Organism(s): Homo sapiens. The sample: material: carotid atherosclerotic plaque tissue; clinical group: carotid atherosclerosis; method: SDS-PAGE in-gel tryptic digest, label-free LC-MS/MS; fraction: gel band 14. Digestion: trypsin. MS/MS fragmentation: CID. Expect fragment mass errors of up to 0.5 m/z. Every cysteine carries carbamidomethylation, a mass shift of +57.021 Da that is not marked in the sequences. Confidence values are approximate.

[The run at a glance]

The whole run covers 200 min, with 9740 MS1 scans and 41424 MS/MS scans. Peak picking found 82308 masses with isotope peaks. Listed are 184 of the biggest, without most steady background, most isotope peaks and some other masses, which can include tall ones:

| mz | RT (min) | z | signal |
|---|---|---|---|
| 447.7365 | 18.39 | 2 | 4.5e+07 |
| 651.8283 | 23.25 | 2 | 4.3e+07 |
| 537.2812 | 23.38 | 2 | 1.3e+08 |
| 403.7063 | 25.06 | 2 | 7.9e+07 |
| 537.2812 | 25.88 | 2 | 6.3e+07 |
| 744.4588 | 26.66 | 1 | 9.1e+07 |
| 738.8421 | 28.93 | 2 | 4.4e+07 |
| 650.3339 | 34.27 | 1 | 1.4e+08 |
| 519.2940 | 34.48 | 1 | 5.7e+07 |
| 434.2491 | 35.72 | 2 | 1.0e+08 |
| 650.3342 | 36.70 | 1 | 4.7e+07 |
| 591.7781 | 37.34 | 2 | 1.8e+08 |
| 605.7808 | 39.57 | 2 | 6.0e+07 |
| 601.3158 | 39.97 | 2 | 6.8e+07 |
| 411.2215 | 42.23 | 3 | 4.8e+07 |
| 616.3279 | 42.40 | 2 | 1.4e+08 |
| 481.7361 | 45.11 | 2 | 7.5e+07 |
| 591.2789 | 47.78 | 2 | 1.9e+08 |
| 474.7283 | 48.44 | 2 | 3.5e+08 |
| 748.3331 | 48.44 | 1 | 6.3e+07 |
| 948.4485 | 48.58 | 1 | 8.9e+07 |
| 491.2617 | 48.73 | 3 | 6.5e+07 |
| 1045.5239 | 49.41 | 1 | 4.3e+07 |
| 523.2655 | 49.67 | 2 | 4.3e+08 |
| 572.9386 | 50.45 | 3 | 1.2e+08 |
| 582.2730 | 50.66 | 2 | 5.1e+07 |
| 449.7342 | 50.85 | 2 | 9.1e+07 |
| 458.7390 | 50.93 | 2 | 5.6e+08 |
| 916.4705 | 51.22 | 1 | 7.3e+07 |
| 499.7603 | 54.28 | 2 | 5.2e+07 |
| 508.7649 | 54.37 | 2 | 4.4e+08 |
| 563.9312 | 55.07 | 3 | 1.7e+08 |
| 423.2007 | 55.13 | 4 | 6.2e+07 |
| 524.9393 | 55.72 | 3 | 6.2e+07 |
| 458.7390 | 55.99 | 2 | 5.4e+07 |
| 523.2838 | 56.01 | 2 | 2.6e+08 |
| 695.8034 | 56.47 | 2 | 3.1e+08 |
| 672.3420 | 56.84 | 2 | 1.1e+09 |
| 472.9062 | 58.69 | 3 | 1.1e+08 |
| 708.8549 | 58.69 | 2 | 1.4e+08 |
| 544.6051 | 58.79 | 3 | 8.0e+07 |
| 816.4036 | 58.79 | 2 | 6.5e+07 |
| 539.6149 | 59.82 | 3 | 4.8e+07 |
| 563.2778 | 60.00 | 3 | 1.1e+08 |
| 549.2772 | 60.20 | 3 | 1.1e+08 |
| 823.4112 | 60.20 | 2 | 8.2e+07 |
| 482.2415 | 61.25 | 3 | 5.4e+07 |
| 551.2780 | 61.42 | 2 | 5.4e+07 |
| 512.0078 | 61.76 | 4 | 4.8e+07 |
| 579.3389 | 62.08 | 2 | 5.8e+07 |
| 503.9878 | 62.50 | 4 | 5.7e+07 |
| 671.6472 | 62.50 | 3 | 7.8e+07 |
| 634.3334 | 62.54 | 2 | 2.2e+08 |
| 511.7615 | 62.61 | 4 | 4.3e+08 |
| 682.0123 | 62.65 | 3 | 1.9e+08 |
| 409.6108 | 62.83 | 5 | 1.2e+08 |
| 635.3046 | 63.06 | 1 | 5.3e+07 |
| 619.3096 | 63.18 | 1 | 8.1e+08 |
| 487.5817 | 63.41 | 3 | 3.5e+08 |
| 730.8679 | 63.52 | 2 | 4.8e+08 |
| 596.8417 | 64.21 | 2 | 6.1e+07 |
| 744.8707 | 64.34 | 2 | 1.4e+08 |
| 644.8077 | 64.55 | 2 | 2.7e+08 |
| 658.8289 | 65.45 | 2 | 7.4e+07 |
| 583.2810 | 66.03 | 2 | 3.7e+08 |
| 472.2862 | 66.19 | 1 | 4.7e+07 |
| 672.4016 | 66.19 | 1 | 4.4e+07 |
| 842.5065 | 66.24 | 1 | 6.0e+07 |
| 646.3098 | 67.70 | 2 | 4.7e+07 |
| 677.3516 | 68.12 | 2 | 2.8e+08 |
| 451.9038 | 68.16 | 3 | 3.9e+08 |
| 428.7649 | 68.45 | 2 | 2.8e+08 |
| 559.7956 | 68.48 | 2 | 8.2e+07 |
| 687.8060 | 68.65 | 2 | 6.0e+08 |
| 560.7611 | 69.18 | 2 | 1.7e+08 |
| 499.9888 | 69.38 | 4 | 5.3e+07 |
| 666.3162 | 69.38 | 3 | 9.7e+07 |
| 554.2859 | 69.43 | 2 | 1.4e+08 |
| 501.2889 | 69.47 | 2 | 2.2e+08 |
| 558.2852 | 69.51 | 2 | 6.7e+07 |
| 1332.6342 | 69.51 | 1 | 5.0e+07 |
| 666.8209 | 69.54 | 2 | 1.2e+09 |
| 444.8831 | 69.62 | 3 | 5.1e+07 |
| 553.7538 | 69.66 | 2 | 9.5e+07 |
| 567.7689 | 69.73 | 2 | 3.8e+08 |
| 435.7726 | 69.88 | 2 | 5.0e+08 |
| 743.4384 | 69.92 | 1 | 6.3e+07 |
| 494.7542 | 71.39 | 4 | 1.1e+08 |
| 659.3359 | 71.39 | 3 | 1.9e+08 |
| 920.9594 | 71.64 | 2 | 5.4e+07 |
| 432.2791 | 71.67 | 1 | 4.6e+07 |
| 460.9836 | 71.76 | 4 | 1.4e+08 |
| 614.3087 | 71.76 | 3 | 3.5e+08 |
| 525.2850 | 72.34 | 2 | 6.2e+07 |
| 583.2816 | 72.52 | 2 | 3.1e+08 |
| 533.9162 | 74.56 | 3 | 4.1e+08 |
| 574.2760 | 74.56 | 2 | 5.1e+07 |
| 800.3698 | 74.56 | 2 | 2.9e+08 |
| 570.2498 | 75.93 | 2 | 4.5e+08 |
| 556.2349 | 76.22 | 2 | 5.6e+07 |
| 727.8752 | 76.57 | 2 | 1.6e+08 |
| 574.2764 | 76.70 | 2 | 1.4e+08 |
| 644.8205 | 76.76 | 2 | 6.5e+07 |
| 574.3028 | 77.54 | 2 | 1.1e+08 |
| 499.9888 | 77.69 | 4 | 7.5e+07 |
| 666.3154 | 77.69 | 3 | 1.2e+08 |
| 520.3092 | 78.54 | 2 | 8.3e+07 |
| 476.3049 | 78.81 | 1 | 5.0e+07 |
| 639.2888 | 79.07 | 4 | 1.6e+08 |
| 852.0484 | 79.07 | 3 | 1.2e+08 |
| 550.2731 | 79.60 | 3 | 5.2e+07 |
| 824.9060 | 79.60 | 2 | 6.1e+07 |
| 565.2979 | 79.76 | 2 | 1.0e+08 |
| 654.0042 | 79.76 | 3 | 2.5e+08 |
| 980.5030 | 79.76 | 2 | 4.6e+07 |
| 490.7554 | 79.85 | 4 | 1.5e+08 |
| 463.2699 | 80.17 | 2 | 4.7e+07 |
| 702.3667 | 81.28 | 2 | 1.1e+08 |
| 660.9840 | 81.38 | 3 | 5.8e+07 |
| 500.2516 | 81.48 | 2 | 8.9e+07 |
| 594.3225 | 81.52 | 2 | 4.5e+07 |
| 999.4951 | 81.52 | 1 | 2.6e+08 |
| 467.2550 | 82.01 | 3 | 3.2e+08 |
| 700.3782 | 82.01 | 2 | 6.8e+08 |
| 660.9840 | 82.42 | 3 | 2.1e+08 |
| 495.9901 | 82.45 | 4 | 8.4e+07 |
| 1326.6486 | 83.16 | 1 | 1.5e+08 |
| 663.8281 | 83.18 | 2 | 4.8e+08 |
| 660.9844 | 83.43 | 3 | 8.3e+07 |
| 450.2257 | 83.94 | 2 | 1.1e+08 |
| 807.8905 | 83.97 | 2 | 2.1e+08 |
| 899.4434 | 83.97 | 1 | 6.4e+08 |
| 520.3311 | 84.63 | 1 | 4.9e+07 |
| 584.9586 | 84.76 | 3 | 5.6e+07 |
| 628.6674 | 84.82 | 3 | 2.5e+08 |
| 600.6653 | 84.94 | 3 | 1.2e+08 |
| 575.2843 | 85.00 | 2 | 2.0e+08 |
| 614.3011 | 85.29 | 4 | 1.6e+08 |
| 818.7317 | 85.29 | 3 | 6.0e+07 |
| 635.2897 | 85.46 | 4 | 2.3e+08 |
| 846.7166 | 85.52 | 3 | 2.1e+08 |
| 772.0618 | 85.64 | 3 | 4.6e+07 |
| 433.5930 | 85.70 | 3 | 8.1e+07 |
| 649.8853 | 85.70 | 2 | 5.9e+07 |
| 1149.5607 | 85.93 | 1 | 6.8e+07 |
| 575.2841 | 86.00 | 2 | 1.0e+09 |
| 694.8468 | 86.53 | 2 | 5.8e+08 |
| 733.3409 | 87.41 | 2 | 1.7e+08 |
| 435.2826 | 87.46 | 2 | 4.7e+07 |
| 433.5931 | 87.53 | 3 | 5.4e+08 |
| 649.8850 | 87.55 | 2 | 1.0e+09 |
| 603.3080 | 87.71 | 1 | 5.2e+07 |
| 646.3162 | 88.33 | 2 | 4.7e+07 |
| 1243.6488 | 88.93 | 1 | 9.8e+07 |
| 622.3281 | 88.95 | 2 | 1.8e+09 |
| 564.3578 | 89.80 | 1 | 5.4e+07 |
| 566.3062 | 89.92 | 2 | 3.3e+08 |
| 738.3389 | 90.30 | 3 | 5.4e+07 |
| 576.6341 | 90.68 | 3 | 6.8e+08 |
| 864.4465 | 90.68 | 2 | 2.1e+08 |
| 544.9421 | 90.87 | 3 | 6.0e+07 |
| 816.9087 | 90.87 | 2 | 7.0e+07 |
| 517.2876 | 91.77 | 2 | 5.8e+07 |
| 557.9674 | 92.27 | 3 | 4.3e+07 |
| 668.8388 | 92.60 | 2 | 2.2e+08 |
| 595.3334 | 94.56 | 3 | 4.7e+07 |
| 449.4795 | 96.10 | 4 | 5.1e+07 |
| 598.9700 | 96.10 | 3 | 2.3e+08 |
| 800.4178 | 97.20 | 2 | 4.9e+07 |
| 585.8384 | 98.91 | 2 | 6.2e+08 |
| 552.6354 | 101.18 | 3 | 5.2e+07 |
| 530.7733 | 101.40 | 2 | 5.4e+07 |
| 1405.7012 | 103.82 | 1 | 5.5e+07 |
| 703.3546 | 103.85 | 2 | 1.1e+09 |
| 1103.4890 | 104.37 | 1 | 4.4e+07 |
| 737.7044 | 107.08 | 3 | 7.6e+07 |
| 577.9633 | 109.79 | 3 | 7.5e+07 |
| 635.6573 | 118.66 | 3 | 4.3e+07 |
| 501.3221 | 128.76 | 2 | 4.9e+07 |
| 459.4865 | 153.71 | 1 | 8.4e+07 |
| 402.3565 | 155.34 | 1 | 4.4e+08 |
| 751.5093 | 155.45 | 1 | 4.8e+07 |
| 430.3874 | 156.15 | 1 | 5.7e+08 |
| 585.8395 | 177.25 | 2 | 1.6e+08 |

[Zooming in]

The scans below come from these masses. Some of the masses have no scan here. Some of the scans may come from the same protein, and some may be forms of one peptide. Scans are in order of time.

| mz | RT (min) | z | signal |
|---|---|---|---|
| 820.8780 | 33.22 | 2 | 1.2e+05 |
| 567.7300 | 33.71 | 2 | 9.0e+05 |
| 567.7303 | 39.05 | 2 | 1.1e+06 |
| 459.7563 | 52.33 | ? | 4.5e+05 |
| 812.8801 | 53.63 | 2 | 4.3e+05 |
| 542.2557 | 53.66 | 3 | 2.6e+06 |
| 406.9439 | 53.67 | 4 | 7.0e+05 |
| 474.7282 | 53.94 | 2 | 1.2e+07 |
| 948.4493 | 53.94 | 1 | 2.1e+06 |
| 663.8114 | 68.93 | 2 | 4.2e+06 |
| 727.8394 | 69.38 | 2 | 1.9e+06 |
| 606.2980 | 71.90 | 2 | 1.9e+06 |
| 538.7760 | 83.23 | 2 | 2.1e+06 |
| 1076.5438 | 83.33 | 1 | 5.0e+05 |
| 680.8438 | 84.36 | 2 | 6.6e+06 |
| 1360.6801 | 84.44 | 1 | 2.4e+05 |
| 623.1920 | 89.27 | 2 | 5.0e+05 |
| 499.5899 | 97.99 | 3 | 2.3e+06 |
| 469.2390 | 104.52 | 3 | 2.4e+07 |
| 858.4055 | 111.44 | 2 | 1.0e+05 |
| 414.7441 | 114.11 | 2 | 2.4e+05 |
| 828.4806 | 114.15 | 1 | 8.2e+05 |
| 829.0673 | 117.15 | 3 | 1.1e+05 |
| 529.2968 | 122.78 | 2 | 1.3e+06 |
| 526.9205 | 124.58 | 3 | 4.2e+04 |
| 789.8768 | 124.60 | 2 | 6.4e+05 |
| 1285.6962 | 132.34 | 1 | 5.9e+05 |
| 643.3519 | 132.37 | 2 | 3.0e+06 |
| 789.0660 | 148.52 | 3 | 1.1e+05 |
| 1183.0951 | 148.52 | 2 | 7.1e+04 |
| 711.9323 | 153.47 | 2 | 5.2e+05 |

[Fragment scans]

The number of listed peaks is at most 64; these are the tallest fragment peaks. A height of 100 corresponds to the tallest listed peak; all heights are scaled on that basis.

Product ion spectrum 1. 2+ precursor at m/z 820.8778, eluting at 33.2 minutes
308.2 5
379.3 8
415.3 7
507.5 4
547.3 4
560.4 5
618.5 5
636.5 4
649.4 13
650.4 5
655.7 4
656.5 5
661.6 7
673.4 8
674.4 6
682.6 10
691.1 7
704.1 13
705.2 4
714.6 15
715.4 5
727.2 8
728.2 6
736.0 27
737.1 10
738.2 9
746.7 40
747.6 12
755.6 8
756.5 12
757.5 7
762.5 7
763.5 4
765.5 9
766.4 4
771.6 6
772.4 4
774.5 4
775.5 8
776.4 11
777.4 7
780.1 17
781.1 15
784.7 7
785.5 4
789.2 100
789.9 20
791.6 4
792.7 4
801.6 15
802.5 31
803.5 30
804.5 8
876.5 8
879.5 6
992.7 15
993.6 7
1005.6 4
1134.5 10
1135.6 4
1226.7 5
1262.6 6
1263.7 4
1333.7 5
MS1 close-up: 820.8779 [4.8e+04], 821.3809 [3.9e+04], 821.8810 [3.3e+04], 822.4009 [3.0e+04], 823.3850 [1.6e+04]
Leading candidate: VAHAKEENLSM[Oxidation]HQM (98%)
Source protein: Isoform 3 of Tropomyosin alpha-1 chain (TPM1, P09493-3) (or a close relative)
Explained peaks: 415.3 y3; 649.4 y5; 762.5 y6; 876.5 y7; 1005.6 y8; 1134.5 y9; 1262.6 y10; 1333.7 y11; 736.0 y12++; 771.6 y13++; 308.2 b3; 379.3 b4; 507.5 b5; 636.5 b6; 765.5 b7; 879.5 b8; 992.7 b9; 1226.7 b11; 682.6 b12++; 746.7 b13++; 618.5 b6-H2O; 650.4 y5 13C; 763.5 y6 13C; 766.4 b7 13C; 993.6 b9 13C; 1135.6 y9 13C; 1263.7 y10 13C

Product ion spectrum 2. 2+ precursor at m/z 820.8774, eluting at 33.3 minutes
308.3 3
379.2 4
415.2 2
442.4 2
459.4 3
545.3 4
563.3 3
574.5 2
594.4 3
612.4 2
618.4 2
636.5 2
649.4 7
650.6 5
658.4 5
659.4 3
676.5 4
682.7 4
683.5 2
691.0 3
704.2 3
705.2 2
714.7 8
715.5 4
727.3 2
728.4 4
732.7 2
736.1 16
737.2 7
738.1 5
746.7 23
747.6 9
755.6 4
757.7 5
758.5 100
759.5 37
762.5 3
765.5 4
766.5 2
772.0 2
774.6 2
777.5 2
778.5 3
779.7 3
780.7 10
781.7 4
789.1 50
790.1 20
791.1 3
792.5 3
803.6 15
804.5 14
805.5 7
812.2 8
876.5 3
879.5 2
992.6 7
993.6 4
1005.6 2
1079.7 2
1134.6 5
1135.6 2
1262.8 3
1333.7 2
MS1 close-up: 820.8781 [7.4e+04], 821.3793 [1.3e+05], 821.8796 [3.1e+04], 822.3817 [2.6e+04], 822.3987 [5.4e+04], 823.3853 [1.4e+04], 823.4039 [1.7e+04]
Same precursor as scan 1 and at about the same time. Recurring here: scan 1's y5, y6, y7, y8, y9, y10, y11 and y12++.
Leading candidate: VAHAKEENLSM[Oxidation]HQM (98%)
Source protein: Isoform 3 of Tropomyosin alpha-1 chain (TPM1, P09493-3) (or a close relative)
Explained peaks: 415.2 y3; 649.4 y5; 762.5 y6; 876.5 y7; 1005.6 y8; 1134.6 y9; 1262.8 y10; 1333.7 y11; 736.1 y12++; 308.3 b3; 379.2 b4; 636.5 b6; 765.5 b7; 879.5 b8; 992.6 b9; 1079.7 b10; 746.7 b13++; 545.3 y4-NH3; 618.4 b6-H2O; 766.5 b7 13C; 993.6 b9 13C; 1135.6 y9 13C

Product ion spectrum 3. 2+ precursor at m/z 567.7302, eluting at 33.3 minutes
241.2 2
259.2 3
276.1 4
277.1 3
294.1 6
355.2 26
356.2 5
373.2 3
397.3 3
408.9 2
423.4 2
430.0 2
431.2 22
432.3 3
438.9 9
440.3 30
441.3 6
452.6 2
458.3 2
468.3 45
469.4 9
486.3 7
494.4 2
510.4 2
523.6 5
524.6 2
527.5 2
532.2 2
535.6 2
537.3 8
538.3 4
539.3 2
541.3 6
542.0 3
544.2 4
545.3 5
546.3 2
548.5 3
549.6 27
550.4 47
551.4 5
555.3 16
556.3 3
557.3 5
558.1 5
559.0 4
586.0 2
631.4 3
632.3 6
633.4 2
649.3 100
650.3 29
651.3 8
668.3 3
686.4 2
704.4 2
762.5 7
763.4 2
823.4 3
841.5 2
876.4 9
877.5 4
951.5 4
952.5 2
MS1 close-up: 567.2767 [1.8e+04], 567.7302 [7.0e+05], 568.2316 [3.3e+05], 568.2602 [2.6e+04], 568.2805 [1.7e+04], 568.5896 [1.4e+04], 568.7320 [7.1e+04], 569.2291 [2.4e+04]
Relative to scan 2, this peptide measures about 506.29 Da lighter. Shared peaks include scan 2's y5, y6 and y7. Shifted by that mass: that scan's b7 to 259.2 (b2 here), b8 to 373.2 (b3 here), b9 to 486.3 (b4 here).
Leading candidate: EENLSMHQM[Oxidation] (99%)
Source protein: Isoform 3 of Tropomyosin alpha-1 chain (TPM1, P09493-3) (or a close relative)
Explained peaks: 294.1 y2; 431.2 y3; 649.3 y5; 762.5 y6; 876.4 y7; 438.9 y7++; 259.2 b2; 373.2 b3; 486.3 b4; 704.4 b6; 841.5 b7; 276.1 y2-H2O; 631.4 y5-H2O; 632.3 y5-NH3; 355.2 b3-H2O; 468.3 b4-H2O; 555.3 b5-H2O; 686.4 b6-H2O; 823.4 b7-H2O; 951.5 b8-H2O; 432.3 y3 13C; 469.4 b4-H2O 13C; 633.4 y5-NH3 13C; 650.3 y5 13C; 763.4 y6 13C; 877.5 y7 13C

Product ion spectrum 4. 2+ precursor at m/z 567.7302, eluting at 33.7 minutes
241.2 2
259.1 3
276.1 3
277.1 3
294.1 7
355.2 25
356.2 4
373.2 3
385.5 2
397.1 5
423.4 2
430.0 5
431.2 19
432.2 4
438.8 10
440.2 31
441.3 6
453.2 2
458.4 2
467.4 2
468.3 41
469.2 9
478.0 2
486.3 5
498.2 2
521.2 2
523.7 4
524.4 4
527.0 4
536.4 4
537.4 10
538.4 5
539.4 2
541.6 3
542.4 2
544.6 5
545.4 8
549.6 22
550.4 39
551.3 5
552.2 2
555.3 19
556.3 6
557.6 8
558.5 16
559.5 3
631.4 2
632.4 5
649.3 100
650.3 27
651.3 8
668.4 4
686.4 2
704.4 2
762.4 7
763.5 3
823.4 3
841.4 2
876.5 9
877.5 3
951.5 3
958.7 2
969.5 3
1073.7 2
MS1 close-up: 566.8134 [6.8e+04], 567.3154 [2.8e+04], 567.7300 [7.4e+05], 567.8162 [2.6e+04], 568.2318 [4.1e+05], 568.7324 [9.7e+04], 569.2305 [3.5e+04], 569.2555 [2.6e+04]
Same precursor as scan 3 and at about the same time. Shared peaks include that scan's b6, b7, y2, y3, y5, y6, y7 and y7++.
Leading candidate: EENLSMHQM[Oxidation] (99%)
Source protein: Isoform 3 of Tropomyosin alpha-1 chain (TPM1, P09493-3) (or a close relative)
Explained peaks: 294.1 y2; 431.2 y3; 649.3 y5; 762.4 y6; 876.5 y7; 438.8 y7++; 259.1 b2; 373.2 b3; 486.3 b4; 704.4 b6; 841.4 b7; 969.5 b8; 276.1 y2-H2O; 277.1 y2-NH3; 631.4 y5-H2O; 241.2 b2-H2O; 355.2 b3-H2O; 468.3 b4-H2O; 555.3 b5-H2O; 686.4 b6-H2O; 823.4 b7-H2O; 951.5 b8-H2O; 432.2 y3 13C; 650.3 y5 13C; 763.5 y6 13C; 877.5 y7 13C

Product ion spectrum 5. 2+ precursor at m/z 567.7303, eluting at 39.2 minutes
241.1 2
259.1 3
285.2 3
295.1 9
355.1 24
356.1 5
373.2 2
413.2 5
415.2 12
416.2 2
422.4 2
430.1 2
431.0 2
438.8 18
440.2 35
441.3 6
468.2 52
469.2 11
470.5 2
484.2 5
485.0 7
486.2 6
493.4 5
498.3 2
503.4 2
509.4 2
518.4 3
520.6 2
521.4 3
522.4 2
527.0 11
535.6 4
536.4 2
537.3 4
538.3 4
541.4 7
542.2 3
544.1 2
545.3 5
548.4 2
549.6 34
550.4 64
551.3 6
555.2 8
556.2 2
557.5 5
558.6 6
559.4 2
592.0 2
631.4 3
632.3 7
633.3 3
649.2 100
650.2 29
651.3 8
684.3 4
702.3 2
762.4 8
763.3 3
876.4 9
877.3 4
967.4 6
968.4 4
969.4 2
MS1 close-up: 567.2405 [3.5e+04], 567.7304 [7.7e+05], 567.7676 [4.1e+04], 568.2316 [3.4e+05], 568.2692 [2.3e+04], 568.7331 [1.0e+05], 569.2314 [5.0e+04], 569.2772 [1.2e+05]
Same precursor as scan 3, but 6 min later. A modification may sit on another residue here, which would move the fragments between the two sites. Shared peaks include scan 3's b2, b3, y5, y6, y7 and y7++.
Leading candidate: EENLSM[Oxidation]HQM (95%); or EENLSMHQM[Oxidation] (5%)
Source protein: Isoform 3 of Tropomyosin alpha-1 chain (TPM1, P09493-3) (or a close relative)
Explained peaks, taking the likeliest candidate: 415.2 y3; 649.2 y5; 762.4 y6; 876.4 y7; 438.8 y7++; 259.1 b2; 373.2 b3; 632.3 y5-NH3; 241.1 b2-H2O; 355.1 b3-H2O; 468.2 b4-H2O; 555.2 b5-H2O; 702.3 b6-H2O; 967.4 b8-H2O; 416.2 y3 13C; 633.3 y5-NH3 13C; 650.2 y5 13C; 763.3 y6 13C; 877.3 y7 13C

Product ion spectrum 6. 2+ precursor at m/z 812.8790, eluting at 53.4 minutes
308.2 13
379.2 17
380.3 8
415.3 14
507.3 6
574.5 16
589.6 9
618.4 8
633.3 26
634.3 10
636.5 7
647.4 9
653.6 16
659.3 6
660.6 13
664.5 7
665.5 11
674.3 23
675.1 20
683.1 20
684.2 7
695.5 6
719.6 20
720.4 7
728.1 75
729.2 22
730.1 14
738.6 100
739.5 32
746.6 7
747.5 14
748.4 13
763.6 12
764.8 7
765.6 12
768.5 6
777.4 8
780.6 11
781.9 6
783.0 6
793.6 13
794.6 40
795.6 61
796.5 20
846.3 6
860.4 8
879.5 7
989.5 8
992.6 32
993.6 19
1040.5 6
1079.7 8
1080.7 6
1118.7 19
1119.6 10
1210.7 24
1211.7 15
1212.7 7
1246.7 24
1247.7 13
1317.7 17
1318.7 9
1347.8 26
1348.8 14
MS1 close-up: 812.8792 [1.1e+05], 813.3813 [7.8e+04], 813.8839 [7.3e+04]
Compared with scan 2, this peptide measures about 16.00 Da lighter. The peaks in common include scan 2's b3, b4, b6, b7, b8, b9, b10 and y3. Shifted by that mass, divided by the ion's charge: that scan's b13++ to 738.6, y5 to 633.3, y6 to 746.6, y7 to 860.4, y8 to 989.5.
Leading candidate: VAHAKEENLSMHQM (99%)
Source protein: Isoform 3 of Tropomyosin alpha-1 chain (TPM1, P09493-3) (or a close relative)
Explained peaks: 415.3 y3; 633.3 y5; 746.6 y6; 860.4 y7; 989.5 y8; 1118.7 y9; 1246.7 y10; 1317.7 y11; 659.3 y11++; 728.1 y12++; 763.6 y13++; 308.2 b3; 379.2 b4; 507.3 b5; 636.5 b6; 765.6 b7; 879.5 b8; 992.6 b9; 1079.7 b10; 1210.7 b11; 1347.8 b12; 738.6 b13++; 618.4 b6-H2O; 747.5 b7-H2O; 634.3 y5 13C; 993.6 b9 13C; 1080.7 b10 13C; 1119.6 y9 13C; 1211.7 b11 13C; 1247.7 y10 13C; 1318.7 y11 13C; 1348.8 b12 13C

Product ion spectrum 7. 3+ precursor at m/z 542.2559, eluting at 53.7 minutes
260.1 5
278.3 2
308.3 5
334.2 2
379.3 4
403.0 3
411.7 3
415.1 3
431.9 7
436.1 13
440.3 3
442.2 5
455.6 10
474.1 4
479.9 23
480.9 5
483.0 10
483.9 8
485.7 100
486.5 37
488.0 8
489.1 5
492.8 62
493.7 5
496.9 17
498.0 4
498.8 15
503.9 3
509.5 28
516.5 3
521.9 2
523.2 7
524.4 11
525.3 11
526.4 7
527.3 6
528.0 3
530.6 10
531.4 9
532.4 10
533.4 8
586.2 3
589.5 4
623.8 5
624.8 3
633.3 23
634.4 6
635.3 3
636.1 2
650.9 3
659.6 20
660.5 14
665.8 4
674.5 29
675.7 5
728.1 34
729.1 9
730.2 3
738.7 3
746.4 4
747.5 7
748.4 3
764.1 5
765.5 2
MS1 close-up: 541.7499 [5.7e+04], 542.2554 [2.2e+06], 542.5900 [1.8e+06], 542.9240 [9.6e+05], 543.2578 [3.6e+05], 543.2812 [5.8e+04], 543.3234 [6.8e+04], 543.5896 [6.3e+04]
The same neutral mass as scan 6, at another charge and at about the same time. Shared peaks include that scan's b4, b7, y3, y5, y6, y11++ and y12++.
Leading candidate: VAHAKEENLSMHQM (99%)
Source protein: Isoform 3 of Tropomyosin alpha-1 chain (TPM1, P09493-3) (or a close relative)
Explained peaks: 278.3 y2; 415.1 y3; 633.3 y5; 746.4 y6; 659.6 y11++; 728.1 y12++; 485.7 y12+++; 509.5 y13+++; 379.3 b4; 765.5 b7; 496.9 b9++; 674.5 b12++; 492.8 b13+++; 488.0 b9-H2O++; 634.4 y5 13C

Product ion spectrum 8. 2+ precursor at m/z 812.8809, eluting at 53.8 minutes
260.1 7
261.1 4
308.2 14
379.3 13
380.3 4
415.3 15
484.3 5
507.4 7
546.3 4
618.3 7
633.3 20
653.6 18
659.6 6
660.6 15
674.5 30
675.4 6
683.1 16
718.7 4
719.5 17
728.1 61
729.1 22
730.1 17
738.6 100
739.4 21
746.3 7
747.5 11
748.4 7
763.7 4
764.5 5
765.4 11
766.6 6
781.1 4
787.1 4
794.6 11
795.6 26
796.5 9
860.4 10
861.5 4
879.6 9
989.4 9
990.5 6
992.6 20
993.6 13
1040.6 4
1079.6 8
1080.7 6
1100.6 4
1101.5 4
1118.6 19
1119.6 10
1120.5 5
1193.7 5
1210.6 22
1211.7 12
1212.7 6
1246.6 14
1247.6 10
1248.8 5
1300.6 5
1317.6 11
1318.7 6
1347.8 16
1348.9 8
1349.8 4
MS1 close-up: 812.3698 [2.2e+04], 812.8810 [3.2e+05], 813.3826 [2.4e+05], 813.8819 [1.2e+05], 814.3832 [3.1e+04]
Same neutral mass as scan 7, in a different charge state and at about the same time. Shared peaks include that scan's b4, b7, b12++, y3, y5, y6, y11++ and y12++.
Leading candidate: VAHAKEENLSMHQM (99%)
Source protein: Isoform 3 of Tropomyosin alpha-1 chain (TPM1, P09493-3) (or a close relative)
Explained peaks: 415.3 y3; 546.3 y4; 633.3 y5; 746.3 y6; 860.4 y7; 989.4 y8; 1118.6 y9; 1246.6 y10; 1317.6 y11; 659.6 y11++; 728.1 y12++; 308.2 b3; 379.3 b4; 507.4 b5; 765.4 b7; 879.6 b8; 992.6 b9; 1079.6 b10; 1210.6 b11; 1347.8 b12; 674.5 b12++; 738.6 b13++; 260.1 y2-H2O; 1100.6 y9-H2O; 1300.6 y11-NH3; 618.3 b6-H2O; 747.5 b7-H2O; 1193.7 b11-NH3; 380.3 b4 13C; 766.6 b7 13C; 990.5 y8 13C; 993.6 b9 13C; 1080.7 b10 13C; 1119.6 y9 13C; 1211.7 b11 13C; 1247.6 y10 13C; 1318.7 y11 13C; 1348.9 b12 13C

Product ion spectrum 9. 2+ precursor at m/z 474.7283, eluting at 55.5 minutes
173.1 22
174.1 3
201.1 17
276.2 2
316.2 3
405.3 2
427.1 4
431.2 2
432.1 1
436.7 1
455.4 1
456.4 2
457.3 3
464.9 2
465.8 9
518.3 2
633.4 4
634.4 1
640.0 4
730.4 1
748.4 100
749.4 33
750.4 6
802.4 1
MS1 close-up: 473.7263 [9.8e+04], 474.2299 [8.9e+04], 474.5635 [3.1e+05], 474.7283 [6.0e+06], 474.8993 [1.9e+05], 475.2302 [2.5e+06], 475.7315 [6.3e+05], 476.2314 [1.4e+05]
Leading candidate: SIDDLEEK (99%)
Source protein: Isoform 3 of Tropomyosin alpha-1 chain (TPM1, P09493-3) (or a close relative)
Explained peaks: 276.2 y2; 405.3 y3; 633.4 y5; 748.4 y6; 201.1 b2; 316.2 b3; 431.2 b4; 802.4 b7; 730.4 y6-H2O; 173.1 a2; 465.8 parent-H2O++; 634.4 y5 13C; 749.4 y6 13C

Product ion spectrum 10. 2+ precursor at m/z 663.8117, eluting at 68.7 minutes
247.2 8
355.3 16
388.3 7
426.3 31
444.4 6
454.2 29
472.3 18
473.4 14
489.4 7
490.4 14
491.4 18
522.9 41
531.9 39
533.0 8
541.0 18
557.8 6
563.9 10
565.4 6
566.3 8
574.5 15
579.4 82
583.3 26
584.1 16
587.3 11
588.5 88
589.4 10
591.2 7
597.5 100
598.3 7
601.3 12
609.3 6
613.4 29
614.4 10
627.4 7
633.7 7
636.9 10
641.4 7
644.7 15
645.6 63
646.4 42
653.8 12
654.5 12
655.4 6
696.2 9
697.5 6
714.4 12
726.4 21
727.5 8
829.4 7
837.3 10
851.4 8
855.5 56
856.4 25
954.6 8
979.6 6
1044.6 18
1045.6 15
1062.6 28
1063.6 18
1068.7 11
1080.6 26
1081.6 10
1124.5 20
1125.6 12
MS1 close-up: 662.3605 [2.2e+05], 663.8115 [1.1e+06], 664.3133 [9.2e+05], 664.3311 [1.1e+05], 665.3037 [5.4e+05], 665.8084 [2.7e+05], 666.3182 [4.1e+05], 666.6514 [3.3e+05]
Leading candidate: EENVEIHQTLD (99%)
Source protein: Isoform 2 of Tropomyosin beta chain (TPM2, P07951-2) (or a close relative)
Explained peaks: 247.2 y2; 613.4 y5; 726.4 y6; 855.5 y7; 954.6 y8; 1068.7 y9; 472.3 b4; 601.3 b5; 714.4 b6; 851.4 b7; 426.3 b7++; 979.6 b8; 490.4 b8++; 1080.6 b9; 541.0 b9++; 597.5 b10++; 454.2 b4-H2O; 583.3 b5-H2O; 697.5 b6-NH3; 1062.6 b9-H2O; 614.4 y5 13C; 727.5 y6 13C; 856.4 y7 13C; 1063.6 b9-H2O 13C; 1081.6 b9 13C

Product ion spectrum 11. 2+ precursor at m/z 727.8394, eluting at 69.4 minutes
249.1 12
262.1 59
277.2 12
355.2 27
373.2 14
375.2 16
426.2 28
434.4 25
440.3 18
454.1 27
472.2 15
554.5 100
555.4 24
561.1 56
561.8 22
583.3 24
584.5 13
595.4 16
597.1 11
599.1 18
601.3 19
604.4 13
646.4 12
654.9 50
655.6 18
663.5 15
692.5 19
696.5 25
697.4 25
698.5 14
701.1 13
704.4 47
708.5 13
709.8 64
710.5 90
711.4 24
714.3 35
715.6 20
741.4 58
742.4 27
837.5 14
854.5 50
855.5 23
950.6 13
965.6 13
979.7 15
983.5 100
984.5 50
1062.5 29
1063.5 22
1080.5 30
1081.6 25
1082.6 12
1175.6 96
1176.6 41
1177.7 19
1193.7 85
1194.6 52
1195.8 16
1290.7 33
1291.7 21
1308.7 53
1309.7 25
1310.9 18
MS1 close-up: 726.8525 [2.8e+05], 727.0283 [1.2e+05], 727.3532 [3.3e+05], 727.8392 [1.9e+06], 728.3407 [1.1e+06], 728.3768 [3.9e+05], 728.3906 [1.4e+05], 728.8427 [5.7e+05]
Compared with scan 10, the neutral mass is about 128.06 Da heavier. Recurring here: that scan's b4, b5, b6, b7++ and b9. Moved by the same mass: scan 10's y2 to 375.2 (y3 here), y5 to 741.4 (y6 here), y6 to 854.5 (y7 here), y7 to 983.5 (y8 here).
Leading candidate: EENVEIHQTLDQ (99%)
Source protein: Isoform 2 of Tropomyosin beta chain (TPM2, P07951-2) (or a close relative)
Explained peaks: 262.1 y2; 375.2 y3; 604.4 y5; 741.4 y6; 854.5 y7; 983.5 y8; 599.1 y10++; 663.5 y11++; 373.2 b3; 472.2 b4; 601.3 b5; 714.3 b6; 426.2 b7++; 1080.5 b9; 1193.7 b10; 1308.7 b11; 837.5 y7-NH3; 355.2 b3-H2O; 454.1 b4-H2O; 583.3 b5-H2O; 1062.5 b9-H2O; 1175.6 b10-H2O; 1290.7 b11-H2O; 742.4 y6 13C; 855.5 y7 13C; 984.5 y8 13C; 1063.5 b9-H2O 13C; 1081.6 b9 13C; 1176.6 b10-H2O 13C; 1194.6 b10 13C; 1291.7 b11-H2O 13C; 1309.7 b11 13C

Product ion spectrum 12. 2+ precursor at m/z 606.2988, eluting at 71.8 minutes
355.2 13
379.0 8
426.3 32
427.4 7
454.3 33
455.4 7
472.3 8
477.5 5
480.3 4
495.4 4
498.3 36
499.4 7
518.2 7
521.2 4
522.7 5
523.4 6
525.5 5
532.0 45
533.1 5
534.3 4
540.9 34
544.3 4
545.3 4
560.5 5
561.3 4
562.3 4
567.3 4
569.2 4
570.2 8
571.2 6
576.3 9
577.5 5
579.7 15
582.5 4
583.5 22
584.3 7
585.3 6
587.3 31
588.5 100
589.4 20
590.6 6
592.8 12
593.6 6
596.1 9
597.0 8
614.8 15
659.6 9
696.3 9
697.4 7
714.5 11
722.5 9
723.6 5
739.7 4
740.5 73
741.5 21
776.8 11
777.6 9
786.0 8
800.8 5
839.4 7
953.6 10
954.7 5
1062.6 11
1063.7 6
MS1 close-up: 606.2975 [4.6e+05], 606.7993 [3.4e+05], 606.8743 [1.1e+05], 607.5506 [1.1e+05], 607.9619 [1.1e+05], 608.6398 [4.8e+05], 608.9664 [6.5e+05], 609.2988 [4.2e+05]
Relative to scan 10, this peptide measures about 115.03 Da lighter. Recurring here: scan 10's b4, b6, b7++ and b9++. Moved by the same mass: scan 10's y5 to 498.3 (y4 here), y7 to 740.5 (y6 here), y8 to 839.4 (y7 here), y9 to 953.6 (y8 here).
Leading candidate: EENVEIHQTL (99%)
Source protein: Isoform 2 of Tropomyosin beta chain (TPM2, P07951-2) (or a close relative)
Explained peaks: 498.3 y4; 740.5 y6; 839.4 y7; 953.6 y8; 472.3 b4; 714.5 b6; 426.3 b7++; 540.9 b9++; 480.3 y4-H2O; 593.6 y5-H2O; 722.5 y6-H2O; 355.2 b3-H2O; 454.3 b4-H2O; 583.5 b5-H2O; 696.3 b6-H2O; 1062.6 b9-H2O; 499.4 y4 13C; 741.5 y6 13C; 954.7 y8 13C

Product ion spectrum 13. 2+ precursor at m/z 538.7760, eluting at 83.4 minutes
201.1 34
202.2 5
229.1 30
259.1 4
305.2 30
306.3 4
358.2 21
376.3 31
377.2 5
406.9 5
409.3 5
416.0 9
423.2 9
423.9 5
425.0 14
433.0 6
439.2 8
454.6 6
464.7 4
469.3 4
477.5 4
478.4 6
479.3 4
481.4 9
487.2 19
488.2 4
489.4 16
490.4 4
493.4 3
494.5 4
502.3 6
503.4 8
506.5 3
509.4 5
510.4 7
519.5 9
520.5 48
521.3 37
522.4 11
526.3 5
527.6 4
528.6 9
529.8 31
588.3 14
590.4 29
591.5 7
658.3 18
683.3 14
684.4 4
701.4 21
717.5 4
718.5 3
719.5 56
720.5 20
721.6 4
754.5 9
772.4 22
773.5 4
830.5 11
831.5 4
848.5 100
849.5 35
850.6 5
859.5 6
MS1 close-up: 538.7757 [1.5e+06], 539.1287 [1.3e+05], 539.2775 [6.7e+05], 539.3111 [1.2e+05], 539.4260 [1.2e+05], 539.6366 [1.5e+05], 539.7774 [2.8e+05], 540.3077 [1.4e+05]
Leading candidate: DLEETLASAK (99%)
Source protein: Isoform 2 of Tropomyosin beta chain (TPM2, P07951-2) (or a close relative)
Explained peaks: 305.2 y3; 376.3 y4; 489.4 y5; 590.4 y6; 719.5 y7; 848.5 y8; 425.0 y8++; 481.4 y9++; 229.1 b2; 358.2 b3; 487.2 b4; 588.3 b5; 701.4 b6; 772.4 b7; 859.5 b8; 830.5 y8-H2O; 469.3 b4-H2O; 683.3 b6-H2O; 754.5 b7-H2O; 201.1 a2; 529.8 parent-H2O++; 377.2 y4 13C; 488.2 b4 13C; 490.4 y5 13C; 591.5 y6 13C; 684.4 b6-H2O 13C; 720.5 y7 13C; 773.5 b7 13C; 849.5 y8 13C

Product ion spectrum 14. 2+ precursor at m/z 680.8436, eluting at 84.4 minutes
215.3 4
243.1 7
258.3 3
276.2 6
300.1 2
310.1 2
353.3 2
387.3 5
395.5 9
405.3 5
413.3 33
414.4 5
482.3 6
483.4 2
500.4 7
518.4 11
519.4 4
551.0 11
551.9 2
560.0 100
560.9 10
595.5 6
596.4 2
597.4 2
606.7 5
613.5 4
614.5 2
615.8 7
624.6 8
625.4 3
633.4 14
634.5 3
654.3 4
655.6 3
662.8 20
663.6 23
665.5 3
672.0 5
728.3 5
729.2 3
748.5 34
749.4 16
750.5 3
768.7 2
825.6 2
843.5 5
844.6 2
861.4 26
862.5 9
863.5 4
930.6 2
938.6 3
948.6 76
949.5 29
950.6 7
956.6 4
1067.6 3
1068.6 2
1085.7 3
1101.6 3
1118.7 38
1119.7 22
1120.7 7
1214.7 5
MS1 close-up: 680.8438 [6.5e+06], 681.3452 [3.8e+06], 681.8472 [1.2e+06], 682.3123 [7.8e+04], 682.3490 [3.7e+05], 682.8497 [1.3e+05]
Compared with scan 9, the neutral mass is about 412.23 Da heavier. The peaks in common include that scan's y2, y3, y5 and y6. Moved by the same mass: scan 9's b2 to 613.5 (b5 here), b7 to 1214.7 (b10 here).
Leading candidate: LEK[Acetyl]SIDDLEEK (90%)
Source protein: Isoform 3 of Tropomyosin alpha-1 chain (TPM1, P09493-3) (or a close relative)
Explained peaks: 276.2 y2; 405.3 y3; 518.4 y4; 633.4 y5; 748.5 y6; 861.4 y7; 948.6 y8; 1118.7 y9; 560.0 y9++; 243.1 b2; 413.3 b3; 613.5 b5; 956.6 b8; 1085.7 b9; 1214.7 b10; 258.3 y2-H2O; 387.3 y3-H2O; 930.6 y8-H2O; 1101.6 y9-NH3; 551.0 y9-H2O++; 395.5 b3-H2O; 482.3 b4-H2O; 595.5 b5-H2O; 825.6 b7-H2O; 938.6 b8-H2O; 1067.6 b9-H2O; 215.3 a2; 672.0 parent-H2O++; 414.4 b3 13C; 519.4 y4 13C; 634.5 y5 13C; 749.4 y6 13C; 862.5 y7 13C; 949.5 y8 13C; 1119.7 y9 13C

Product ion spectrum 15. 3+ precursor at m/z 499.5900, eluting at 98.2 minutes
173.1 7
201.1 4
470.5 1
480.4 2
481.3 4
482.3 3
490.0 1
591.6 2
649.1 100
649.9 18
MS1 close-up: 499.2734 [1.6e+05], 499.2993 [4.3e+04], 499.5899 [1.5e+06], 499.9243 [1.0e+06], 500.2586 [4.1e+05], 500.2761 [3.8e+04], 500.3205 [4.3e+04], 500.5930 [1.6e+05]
Leading candidate: SIDDLEEK[Acetyl]VAHAK (30%)
Source protein: Isoform 3 of Tropomyosin alpha-1 chain (TPM1, P09493-3) (or a close relative), if the peptide is right
Explained peaks: 591.6 y10++; 649.1 y11++; 173.1 a2

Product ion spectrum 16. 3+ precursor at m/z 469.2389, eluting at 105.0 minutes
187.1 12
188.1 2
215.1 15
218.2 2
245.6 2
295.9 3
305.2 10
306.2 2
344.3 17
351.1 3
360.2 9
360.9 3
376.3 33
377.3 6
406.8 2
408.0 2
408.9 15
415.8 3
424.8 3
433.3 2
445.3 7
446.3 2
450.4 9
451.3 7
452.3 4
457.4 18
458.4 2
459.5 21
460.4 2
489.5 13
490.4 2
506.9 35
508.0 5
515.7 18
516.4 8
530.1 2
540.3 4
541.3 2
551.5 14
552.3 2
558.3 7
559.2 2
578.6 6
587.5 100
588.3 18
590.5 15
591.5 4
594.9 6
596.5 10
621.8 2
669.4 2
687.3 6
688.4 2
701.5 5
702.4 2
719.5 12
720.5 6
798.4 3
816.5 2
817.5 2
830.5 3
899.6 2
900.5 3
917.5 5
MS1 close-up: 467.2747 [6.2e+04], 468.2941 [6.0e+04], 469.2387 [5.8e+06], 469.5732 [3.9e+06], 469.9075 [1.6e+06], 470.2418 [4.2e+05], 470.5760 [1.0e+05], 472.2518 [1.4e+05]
Compared with scan 13, this peptide measures about 329.16 Da heavier. Recurring here: scan 13's y3, y4, y5, y6, y7 and y8++. Moved by the same mass: scan 13's b2 to 558.3 (b5 here), b3 to 687.3 (b6 here), b4 to 816.5 (b7 here), b5 to 917.5 (b8 here).
Leading candidate: TIDDLEETLASAK (99%)
Source protein: Isoform 2 of Tropomyosin beta chain (TPM2, P07951-2) (or a close relative)
Explained peaks: 305.2 y3; 376.3 y4; 489.5 y5; 590.5 y6; 295.9 y6++; 719.5 y7; 360.2 y7++; 424.8 y8++; 596.5 y11++; 215.1 b2; 445.3 b4; 558.3 b5; 687.3 b6; 344.3 b6++; 816.5 b7; 408.9 b7++; 917.5 b8; 459.5 b8++; 515.7 b9++; 551.5 b10++; 594.9 b11++; 587.5 y11-H2O++; 540.3 b5-H2O; 798.4 b7-H2O; 450.4 b8-H2O++; 506.9 b9-H2O++; 187.1 a2; 377.3 y4 13C; 446.3 b4 13C; 490.4 y5 13C; 541.3 b5-H2O 13C; 559.2 b5 13C; 591.5 y6 13C; 688.4 b6 13C; 720.5 y7 13C

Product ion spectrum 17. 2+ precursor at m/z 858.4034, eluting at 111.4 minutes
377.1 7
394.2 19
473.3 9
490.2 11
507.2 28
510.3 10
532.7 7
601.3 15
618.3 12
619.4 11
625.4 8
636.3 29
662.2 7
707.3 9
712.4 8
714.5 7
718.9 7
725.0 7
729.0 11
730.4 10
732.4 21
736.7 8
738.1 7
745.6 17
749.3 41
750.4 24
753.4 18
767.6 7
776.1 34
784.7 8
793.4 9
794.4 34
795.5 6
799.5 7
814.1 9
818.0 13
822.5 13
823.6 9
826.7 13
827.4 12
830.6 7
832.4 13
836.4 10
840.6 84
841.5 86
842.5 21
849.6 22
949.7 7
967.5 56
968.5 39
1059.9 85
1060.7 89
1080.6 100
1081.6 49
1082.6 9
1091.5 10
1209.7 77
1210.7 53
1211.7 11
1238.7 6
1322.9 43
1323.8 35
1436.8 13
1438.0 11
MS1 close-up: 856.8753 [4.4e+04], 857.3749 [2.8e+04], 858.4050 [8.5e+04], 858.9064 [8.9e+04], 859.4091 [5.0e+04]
Leading candidate: HQMLDQTLLELNNM[Oxidation] (99%)
Source protein: Isoform 3 of Tropomyosin alpha-1 chain (TPM1, P09493-3) (or a close relative)
Explained peaks: 394.2 y3; 507.2 y4; 636.3 y5; 749.3 y6; 1091.5 y9; 510.3 b4; 625.4 b5; 753.4 b6; 967.5 b8; 1080.6 b9; 1209.7 b10; 1322.9 b11; 1436.8 b12; 718.9 b12++; 776.1 b13++; 377.1 y3-NH3; 490.2 y4-NH3; 618.3 y5-H2O; 732.4 y6-NH3; 836.4 b7-H2O; 949.7 b8-H2O; 849.6 parent-H2O++; 750.4 y6 13C; 968.5 b8 13C; 1081.6 b9 13C; 1210.7 b10 13C; 1323.8 b11 13C

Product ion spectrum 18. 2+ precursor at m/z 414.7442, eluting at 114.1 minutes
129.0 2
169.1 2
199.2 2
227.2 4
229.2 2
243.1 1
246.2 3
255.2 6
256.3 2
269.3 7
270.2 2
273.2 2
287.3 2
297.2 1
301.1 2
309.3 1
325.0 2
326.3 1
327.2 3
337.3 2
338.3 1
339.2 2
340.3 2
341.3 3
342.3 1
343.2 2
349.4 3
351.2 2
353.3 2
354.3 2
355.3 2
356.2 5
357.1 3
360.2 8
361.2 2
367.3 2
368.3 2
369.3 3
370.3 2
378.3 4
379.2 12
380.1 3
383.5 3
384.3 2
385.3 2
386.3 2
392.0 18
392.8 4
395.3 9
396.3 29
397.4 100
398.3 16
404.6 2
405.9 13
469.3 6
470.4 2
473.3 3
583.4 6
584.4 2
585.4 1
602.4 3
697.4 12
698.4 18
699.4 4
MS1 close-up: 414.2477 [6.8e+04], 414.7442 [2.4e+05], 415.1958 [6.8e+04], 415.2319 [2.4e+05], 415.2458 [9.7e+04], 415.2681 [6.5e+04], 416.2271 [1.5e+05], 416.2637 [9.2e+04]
Leading candidate: LLELNNL (99%)
Source protein: Isoform 2 of Tropomyosin beta chain (TPM2, P07951-2) (or a close relative)
Explained peaks: 246.2 y2; 360.2 y3; 473.3 y4; 602.4 y5; 227.2 b2; 356.2 b3; 469.3 b4; 583.4 b5; 697.4 b6; 698.4 y6-NH3; 405.9 parent-H2O++; 361.2 y3 13C; 470.4 b4 13C; 584.4 b5 13C; 699.4 y6-NH3 13C

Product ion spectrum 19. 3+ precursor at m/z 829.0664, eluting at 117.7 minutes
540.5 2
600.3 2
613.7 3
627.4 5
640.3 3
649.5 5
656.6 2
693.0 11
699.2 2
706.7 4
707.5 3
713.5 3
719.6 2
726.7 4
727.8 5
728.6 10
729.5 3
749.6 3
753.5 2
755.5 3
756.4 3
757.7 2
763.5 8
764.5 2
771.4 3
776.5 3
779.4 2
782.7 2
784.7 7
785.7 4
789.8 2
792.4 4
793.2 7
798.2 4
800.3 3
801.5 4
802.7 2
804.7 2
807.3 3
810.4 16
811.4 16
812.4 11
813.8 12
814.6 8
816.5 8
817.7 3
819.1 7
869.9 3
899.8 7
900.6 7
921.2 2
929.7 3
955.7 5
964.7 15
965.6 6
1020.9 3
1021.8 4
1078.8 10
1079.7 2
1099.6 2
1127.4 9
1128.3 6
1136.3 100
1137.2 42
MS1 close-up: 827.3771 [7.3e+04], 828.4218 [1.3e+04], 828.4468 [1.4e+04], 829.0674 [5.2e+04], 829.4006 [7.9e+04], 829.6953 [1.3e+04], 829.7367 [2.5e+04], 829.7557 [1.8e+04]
Leading candidate: TIDDLEETLASAKEENVEIHQT (99%)
Source protein: Isoform 2 of Tropomyosin beta chain (TPM2, P07951-2) (or a close relative)
Explained peaks: 627.4 y5; 693.0 y12++; 728.6 y13++; 964.7 y17++; 1078.8 y19++; 1136.3 y20++; 1127.4 y20-H2O++ or y20-NH3++

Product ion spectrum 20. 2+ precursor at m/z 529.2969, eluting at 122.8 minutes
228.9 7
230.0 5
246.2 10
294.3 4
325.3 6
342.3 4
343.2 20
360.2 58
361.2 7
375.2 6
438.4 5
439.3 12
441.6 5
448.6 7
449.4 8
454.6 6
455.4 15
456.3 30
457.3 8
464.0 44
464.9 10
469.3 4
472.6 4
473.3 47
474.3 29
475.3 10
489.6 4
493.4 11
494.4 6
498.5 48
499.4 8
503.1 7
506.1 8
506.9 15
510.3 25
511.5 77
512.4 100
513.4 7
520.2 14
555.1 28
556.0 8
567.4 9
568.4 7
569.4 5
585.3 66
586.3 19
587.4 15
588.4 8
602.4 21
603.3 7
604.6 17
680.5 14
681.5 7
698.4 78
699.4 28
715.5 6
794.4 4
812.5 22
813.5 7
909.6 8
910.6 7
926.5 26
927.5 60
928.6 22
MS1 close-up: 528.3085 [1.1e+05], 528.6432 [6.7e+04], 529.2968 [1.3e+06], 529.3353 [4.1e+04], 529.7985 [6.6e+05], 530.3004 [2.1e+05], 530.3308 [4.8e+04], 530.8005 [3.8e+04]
Against scan 18, this peptide measures about 229.11 Da heavier. The peaks in common include scan 18's y2, y3, y4 and y5. Moved by the same mass: that scan's b2 to 456.3 (b4 here), b3 to 585.3 (b5 here), b4 to 698.4 (b6 here), b5 to 812.5 (b7 here), b6 to 926.5 (b8 here).
Leading candidate: QTLLELNNL (99%)
Source protein: Isoform 2 of Tropomyosin beta chain (TPM2, P07951-2) (or a close relative)
Explained peaks: 246.2 y2; 360.2 y3; 473.3 y4; 602.4 y5; 715.5 y6; 343.2 b3; 456.3 b4; 585.3 b5; 698.4 b6; 812.5 b7; 926.5 b8; 342.3 y3-H2O; 325.3 b3-H2O; 438.4 b4-H2O; 439.3 b4-NH3; 567.4 b5-H2O; 680.5 b6-H2O; 794.4 b7-H2O; 909.6 b8-NH3; 520.2 parent-H2O++; 361.2 y3 13C; 457.3 b4 13C; 586.3 b5 13C; 603.3 y5 13C; 699.4 b6 13C; 813.5 b7 13C

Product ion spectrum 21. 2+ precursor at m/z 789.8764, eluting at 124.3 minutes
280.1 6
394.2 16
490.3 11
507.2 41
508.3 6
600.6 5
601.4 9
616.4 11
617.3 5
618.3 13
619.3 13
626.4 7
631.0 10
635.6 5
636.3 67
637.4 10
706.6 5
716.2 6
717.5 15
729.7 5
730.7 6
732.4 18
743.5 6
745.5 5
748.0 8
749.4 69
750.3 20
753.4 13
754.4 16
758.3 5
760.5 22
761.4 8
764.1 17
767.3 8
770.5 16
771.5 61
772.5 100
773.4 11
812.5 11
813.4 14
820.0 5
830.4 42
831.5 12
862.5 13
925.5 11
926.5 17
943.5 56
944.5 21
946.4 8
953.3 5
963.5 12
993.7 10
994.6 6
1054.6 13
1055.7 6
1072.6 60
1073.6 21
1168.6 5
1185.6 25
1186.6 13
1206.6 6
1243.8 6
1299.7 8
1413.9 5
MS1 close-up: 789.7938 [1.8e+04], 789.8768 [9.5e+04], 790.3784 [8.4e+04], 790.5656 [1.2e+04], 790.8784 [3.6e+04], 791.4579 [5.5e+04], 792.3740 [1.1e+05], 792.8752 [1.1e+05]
Compared with scan 17, this peptide measures about 137.05 Da lighter. Shared peaks include scan 17's y3, y4, y5 and y6. Shifted by that mass: that scan's b6 to 616.4 (b5 here), b8 to 830.4 (b7 here), b9 to 943.5 (b8 here), b10 to 1072.6 (b9 here), b11 to 1185.6 (b10 here).
Leading candidate: QMLDQTLLELNNM[Oxidation] (99%)
Source protein: Isoform 3 of Tropomyosin alpha-1 chain (TPM1, P09493-3) (or a close relative)
Explained peaks: 280.1 y2; 394.2 y3; 507.2 y4; 636.3 y5; 749.4 y6; 862.5 y7; 963.5 y8; 1206.6 y10; 616.4 b5; 717.5 b6; 830.4 b7; 943.5 b8; 1072.6 b9; 1185.6 b10; 1299.7 b11; 1413.9 b12; 618.3 y5-H2O; 732.4 y6-NH3; 812.5 b7-H2O; 813.4 b7-NH3; 925.5 b8-H2O; 926.5 b8-NH3; 1054.6 b9-H2O; 1168.6 b10-NH3; 508.3 y4 13C; 617.3 b5 13C; 637.4 y5 13C; 750.3 y6 13C; 831.5 b7 13C; 944.5 b8 13C; 1055.7 b9-H2O 13C; 1073.6 b9 13C; 1186.6 b10 13C

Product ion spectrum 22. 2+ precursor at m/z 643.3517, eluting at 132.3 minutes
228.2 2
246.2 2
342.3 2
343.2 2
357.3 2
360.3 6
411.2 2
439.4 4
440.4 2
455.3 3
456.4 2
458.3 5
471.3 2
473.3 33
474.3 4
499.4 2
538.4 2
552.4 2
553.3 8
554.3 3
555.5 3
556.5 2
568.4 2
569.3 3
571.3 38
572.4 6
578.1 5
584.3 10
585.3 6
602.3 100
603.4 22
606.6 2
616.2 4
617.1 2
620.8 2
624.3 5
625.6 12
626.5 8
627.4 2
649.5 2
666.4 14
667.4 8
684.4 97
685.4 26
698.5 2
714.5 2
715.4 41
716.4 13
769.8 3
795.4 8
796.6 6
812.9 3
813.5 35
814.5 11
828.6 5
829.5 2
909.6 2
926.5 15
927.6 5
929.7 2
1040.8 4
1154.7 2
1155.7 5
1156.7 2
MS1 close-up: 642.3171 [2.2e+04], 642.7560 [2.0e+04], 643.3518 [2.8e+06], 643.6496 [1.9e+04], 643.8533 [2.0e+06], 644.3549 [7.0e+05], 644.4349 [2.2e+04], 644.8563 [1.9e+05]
Relative to scan 20, this peptide measures about 228.11 Da heavier. Recurring here: scan 20's y2, y3, y4, y5 and y6. Shifted by that mass: that scan's b3 to 571.3 (b5 here), b4 to 684.4 (b6 here), b5 to 813.5 (b7 here), b6 to 926.5 (b8 here).
Leading candidate: LDQTLLELNNL (99%)
Source protein: Isoform 2 of Tropomyosin beta chain (TPM2, P07951-2) (or a close relative)
Explained peaks: 246.2 y2; 360.3 y3; 473.3 y4; 602.3 y5; 715.4 y6; 828.6 y7; 357.3 b3; 458.3 b4; 571.3 b5; 684.4 b6; 813.5 b7; 926.5 b8; 343.2 y3-NH3; 455.3 y4-H2O; 584.3 y5-H2O; 553.3 b5-H2O; 666.4 b6-H2O; 795.4 b7-H2O; 909.6 b8-NH3; 474.3 y4 13C; 572.4 b5 13C; 603.4 y5 13C; 685.4 b6 13C; 716.4 y6 13C; 814.5 b7 13C; 829.5 y7 13C; 927.6 b8 13C

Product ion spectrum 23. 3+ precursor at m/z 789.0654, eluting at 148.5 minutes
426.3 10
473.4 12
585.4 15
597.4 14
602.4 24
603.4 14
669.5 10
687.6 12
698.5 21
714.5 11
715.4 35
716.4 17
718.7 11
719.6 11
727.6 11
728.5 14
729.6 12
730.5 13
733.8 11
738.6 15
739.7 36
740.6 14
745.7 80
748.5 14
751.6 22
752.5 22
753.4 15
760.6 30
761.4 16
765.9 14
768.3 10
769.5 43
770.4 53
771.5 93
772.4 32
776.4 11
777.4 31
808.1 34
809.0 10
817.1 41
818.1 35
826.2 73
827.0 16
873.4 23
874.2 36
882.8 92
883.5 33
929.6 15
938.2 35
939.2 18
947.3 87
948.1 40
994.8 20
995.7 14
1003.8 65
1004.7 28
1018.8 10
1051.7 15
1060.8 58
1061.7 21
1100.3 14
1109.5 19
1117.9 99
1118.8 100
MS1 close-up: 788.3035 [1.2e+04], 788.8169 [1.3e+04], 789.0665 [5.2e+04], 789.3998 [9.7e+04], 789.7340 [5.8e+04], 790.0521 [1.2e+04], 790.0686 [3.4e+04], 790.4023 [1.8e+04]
Relative to scan 11, the neutral mass is about 910.51 Da heavier. Recurring here: scan 11's b6 and b7++. Shifted by that mass, divided by the ion's charge: scan 11's y11++ to 1118.8 (y19++ here).
Leading candidate: EENVEIHQTLDQTLLELNNL (99%)
Source protein: Isoform 2 of Tropomyosin beta chain (TPM2, P07951-2) (or a close relative)
Explained peaks: 473.4 y4; 602.4 y5; 715.4 y6; 929.6 y8; 1118.8 y19++; 714.5 b6; 426.3 b7++; 597.4 b10++; 769.5 b13++; 826.2 b14++; 1003.8 b17++; 1060.8 b18++; 1117.9 b19++; 1051.7 b18-H2O++; 882.8 b15++ or y15++; 947.3 b16++ or y16++; 716.4 y6 13C

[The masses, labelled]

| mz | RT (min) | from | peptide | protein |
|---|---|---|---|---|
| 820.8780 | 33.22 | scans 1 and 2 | VAHAKEENLSM[Oxidation]HQM | TPM1 (or a close relative) |
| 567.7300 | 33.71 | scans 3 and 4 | EENLSMHQM[Oxidation] | TPM1 (or a close relative) |
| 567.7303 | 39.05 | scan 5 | EENLSM[Oxidation]HQM (site uncertain) | TPM1 (or a close relative) |
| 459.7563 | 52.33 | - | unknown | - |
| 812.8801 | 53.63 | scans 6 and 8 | VAHAKEENLSMHQM | TPM1 (or a close relative) |
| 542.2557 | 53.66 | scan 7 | VAHAKEENLSMHQM | TPM1 (or a close relative) |
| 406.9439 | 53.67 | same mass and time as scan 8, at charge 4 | VAHAKEENLSMHQM | TPM1 (or a close relative) |
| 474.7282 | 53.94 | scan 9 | SIDDLEEK | TPM1 (or a close relative) |
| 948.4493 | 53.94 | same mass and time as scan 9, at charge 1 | SIDDLEEK | TPM1 (or a close relative) |
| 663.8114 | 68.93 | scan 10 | EENVEIHQTLD | TPM2 (or a close relative) |
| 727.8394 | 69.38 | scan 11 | EENVEIHQTLDQ | TPM2 (or a close relative) |
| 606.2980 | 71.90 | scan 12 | EENVEIHQTL | TPM2 (or a close relative) |
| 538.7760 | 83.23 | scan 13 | DLEETLASAK | TPM2 (or a close relative) |
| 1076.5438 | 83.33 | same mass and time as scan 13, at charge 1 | DLEETLASAK | TPM2 (or a close relative) |
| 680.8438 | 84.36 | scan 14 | LEK[Acetyl]SIDDLEEK | TPM1 (or a close relative) |
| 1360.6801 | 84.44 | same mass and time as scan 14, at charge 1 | LEK[Acetyl]SIDDLEEK | TPM1 (or a close relative) |
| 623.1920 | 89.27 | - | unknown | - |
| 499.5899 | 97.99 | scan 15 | SIDDLEEK[Acetyl]VAHAK (only a guess) | TPM1 (or a close relative), if the peptide is right |
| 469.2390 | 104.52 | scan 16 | TIDDLEETLASAK | TPM2 (or a close relative) |
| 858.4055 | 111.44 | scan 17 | HQMLDQTLLELNNM[Oxidation] | TPM1 (or a close relative) |
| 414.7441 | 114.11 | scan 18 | LLELNNL | TPM2 (or a close relative) |
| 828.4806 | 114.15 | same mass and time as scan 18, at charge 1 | LLELNNL | TPM2 (or a close relative) |
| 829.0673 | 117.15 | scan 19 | TIDDLEETLASAKEENVEIHQT | TPM2 (or a close relative) |
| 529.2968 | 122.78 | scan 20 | QTLLELNNL | TPM2 (or a close relative) |
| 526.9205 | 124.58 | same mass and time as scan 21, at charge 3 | QMLDQTLLELNNM[Oxidation] | TPM1 (or a close relative) |
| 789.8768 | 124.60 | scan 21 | QMLDQTLLELNNM[Oxidation] | TPM1 (or a close relative) |
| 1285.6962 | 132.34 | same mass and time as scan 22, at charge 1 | LDQTLLELNNL | TPM2 (or a close relative) |
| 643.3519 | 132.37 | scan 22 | LDQTLLELNNL | TPM2 (or a close relative) |
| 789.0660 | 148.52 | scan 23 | EENVEIHQTLDQTLLELNNL | TPM2 (or a close relative) |
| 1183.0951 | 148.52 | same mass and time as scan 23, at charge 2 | EENVEIHQTLDQTLLELNNL | TPM2 (or a close relative) |
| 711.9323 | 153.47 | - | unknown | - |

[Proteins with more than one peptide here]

- Scans 1, 2, 3, 4, 5, 6, 7, 8, 9, 14, 17 and 21: 6 peptides of Isoform 3 of Tropomyosin alpha-1 chain (TPM1, P09493-3). These scans cover residues 249-284 of its 284 residues. Each could also come from a close relative. Scan 15 may belong here too.
- Scans 10, 11, 12, 13, 16, 18, 19, 20, 22 and 23: 10 peptides of Isoform 2 of Tropomyosin beta chain (TPM2, P07951-2). These scans cover residues 252-284 of its 284 residues. Each could also come from a close relative.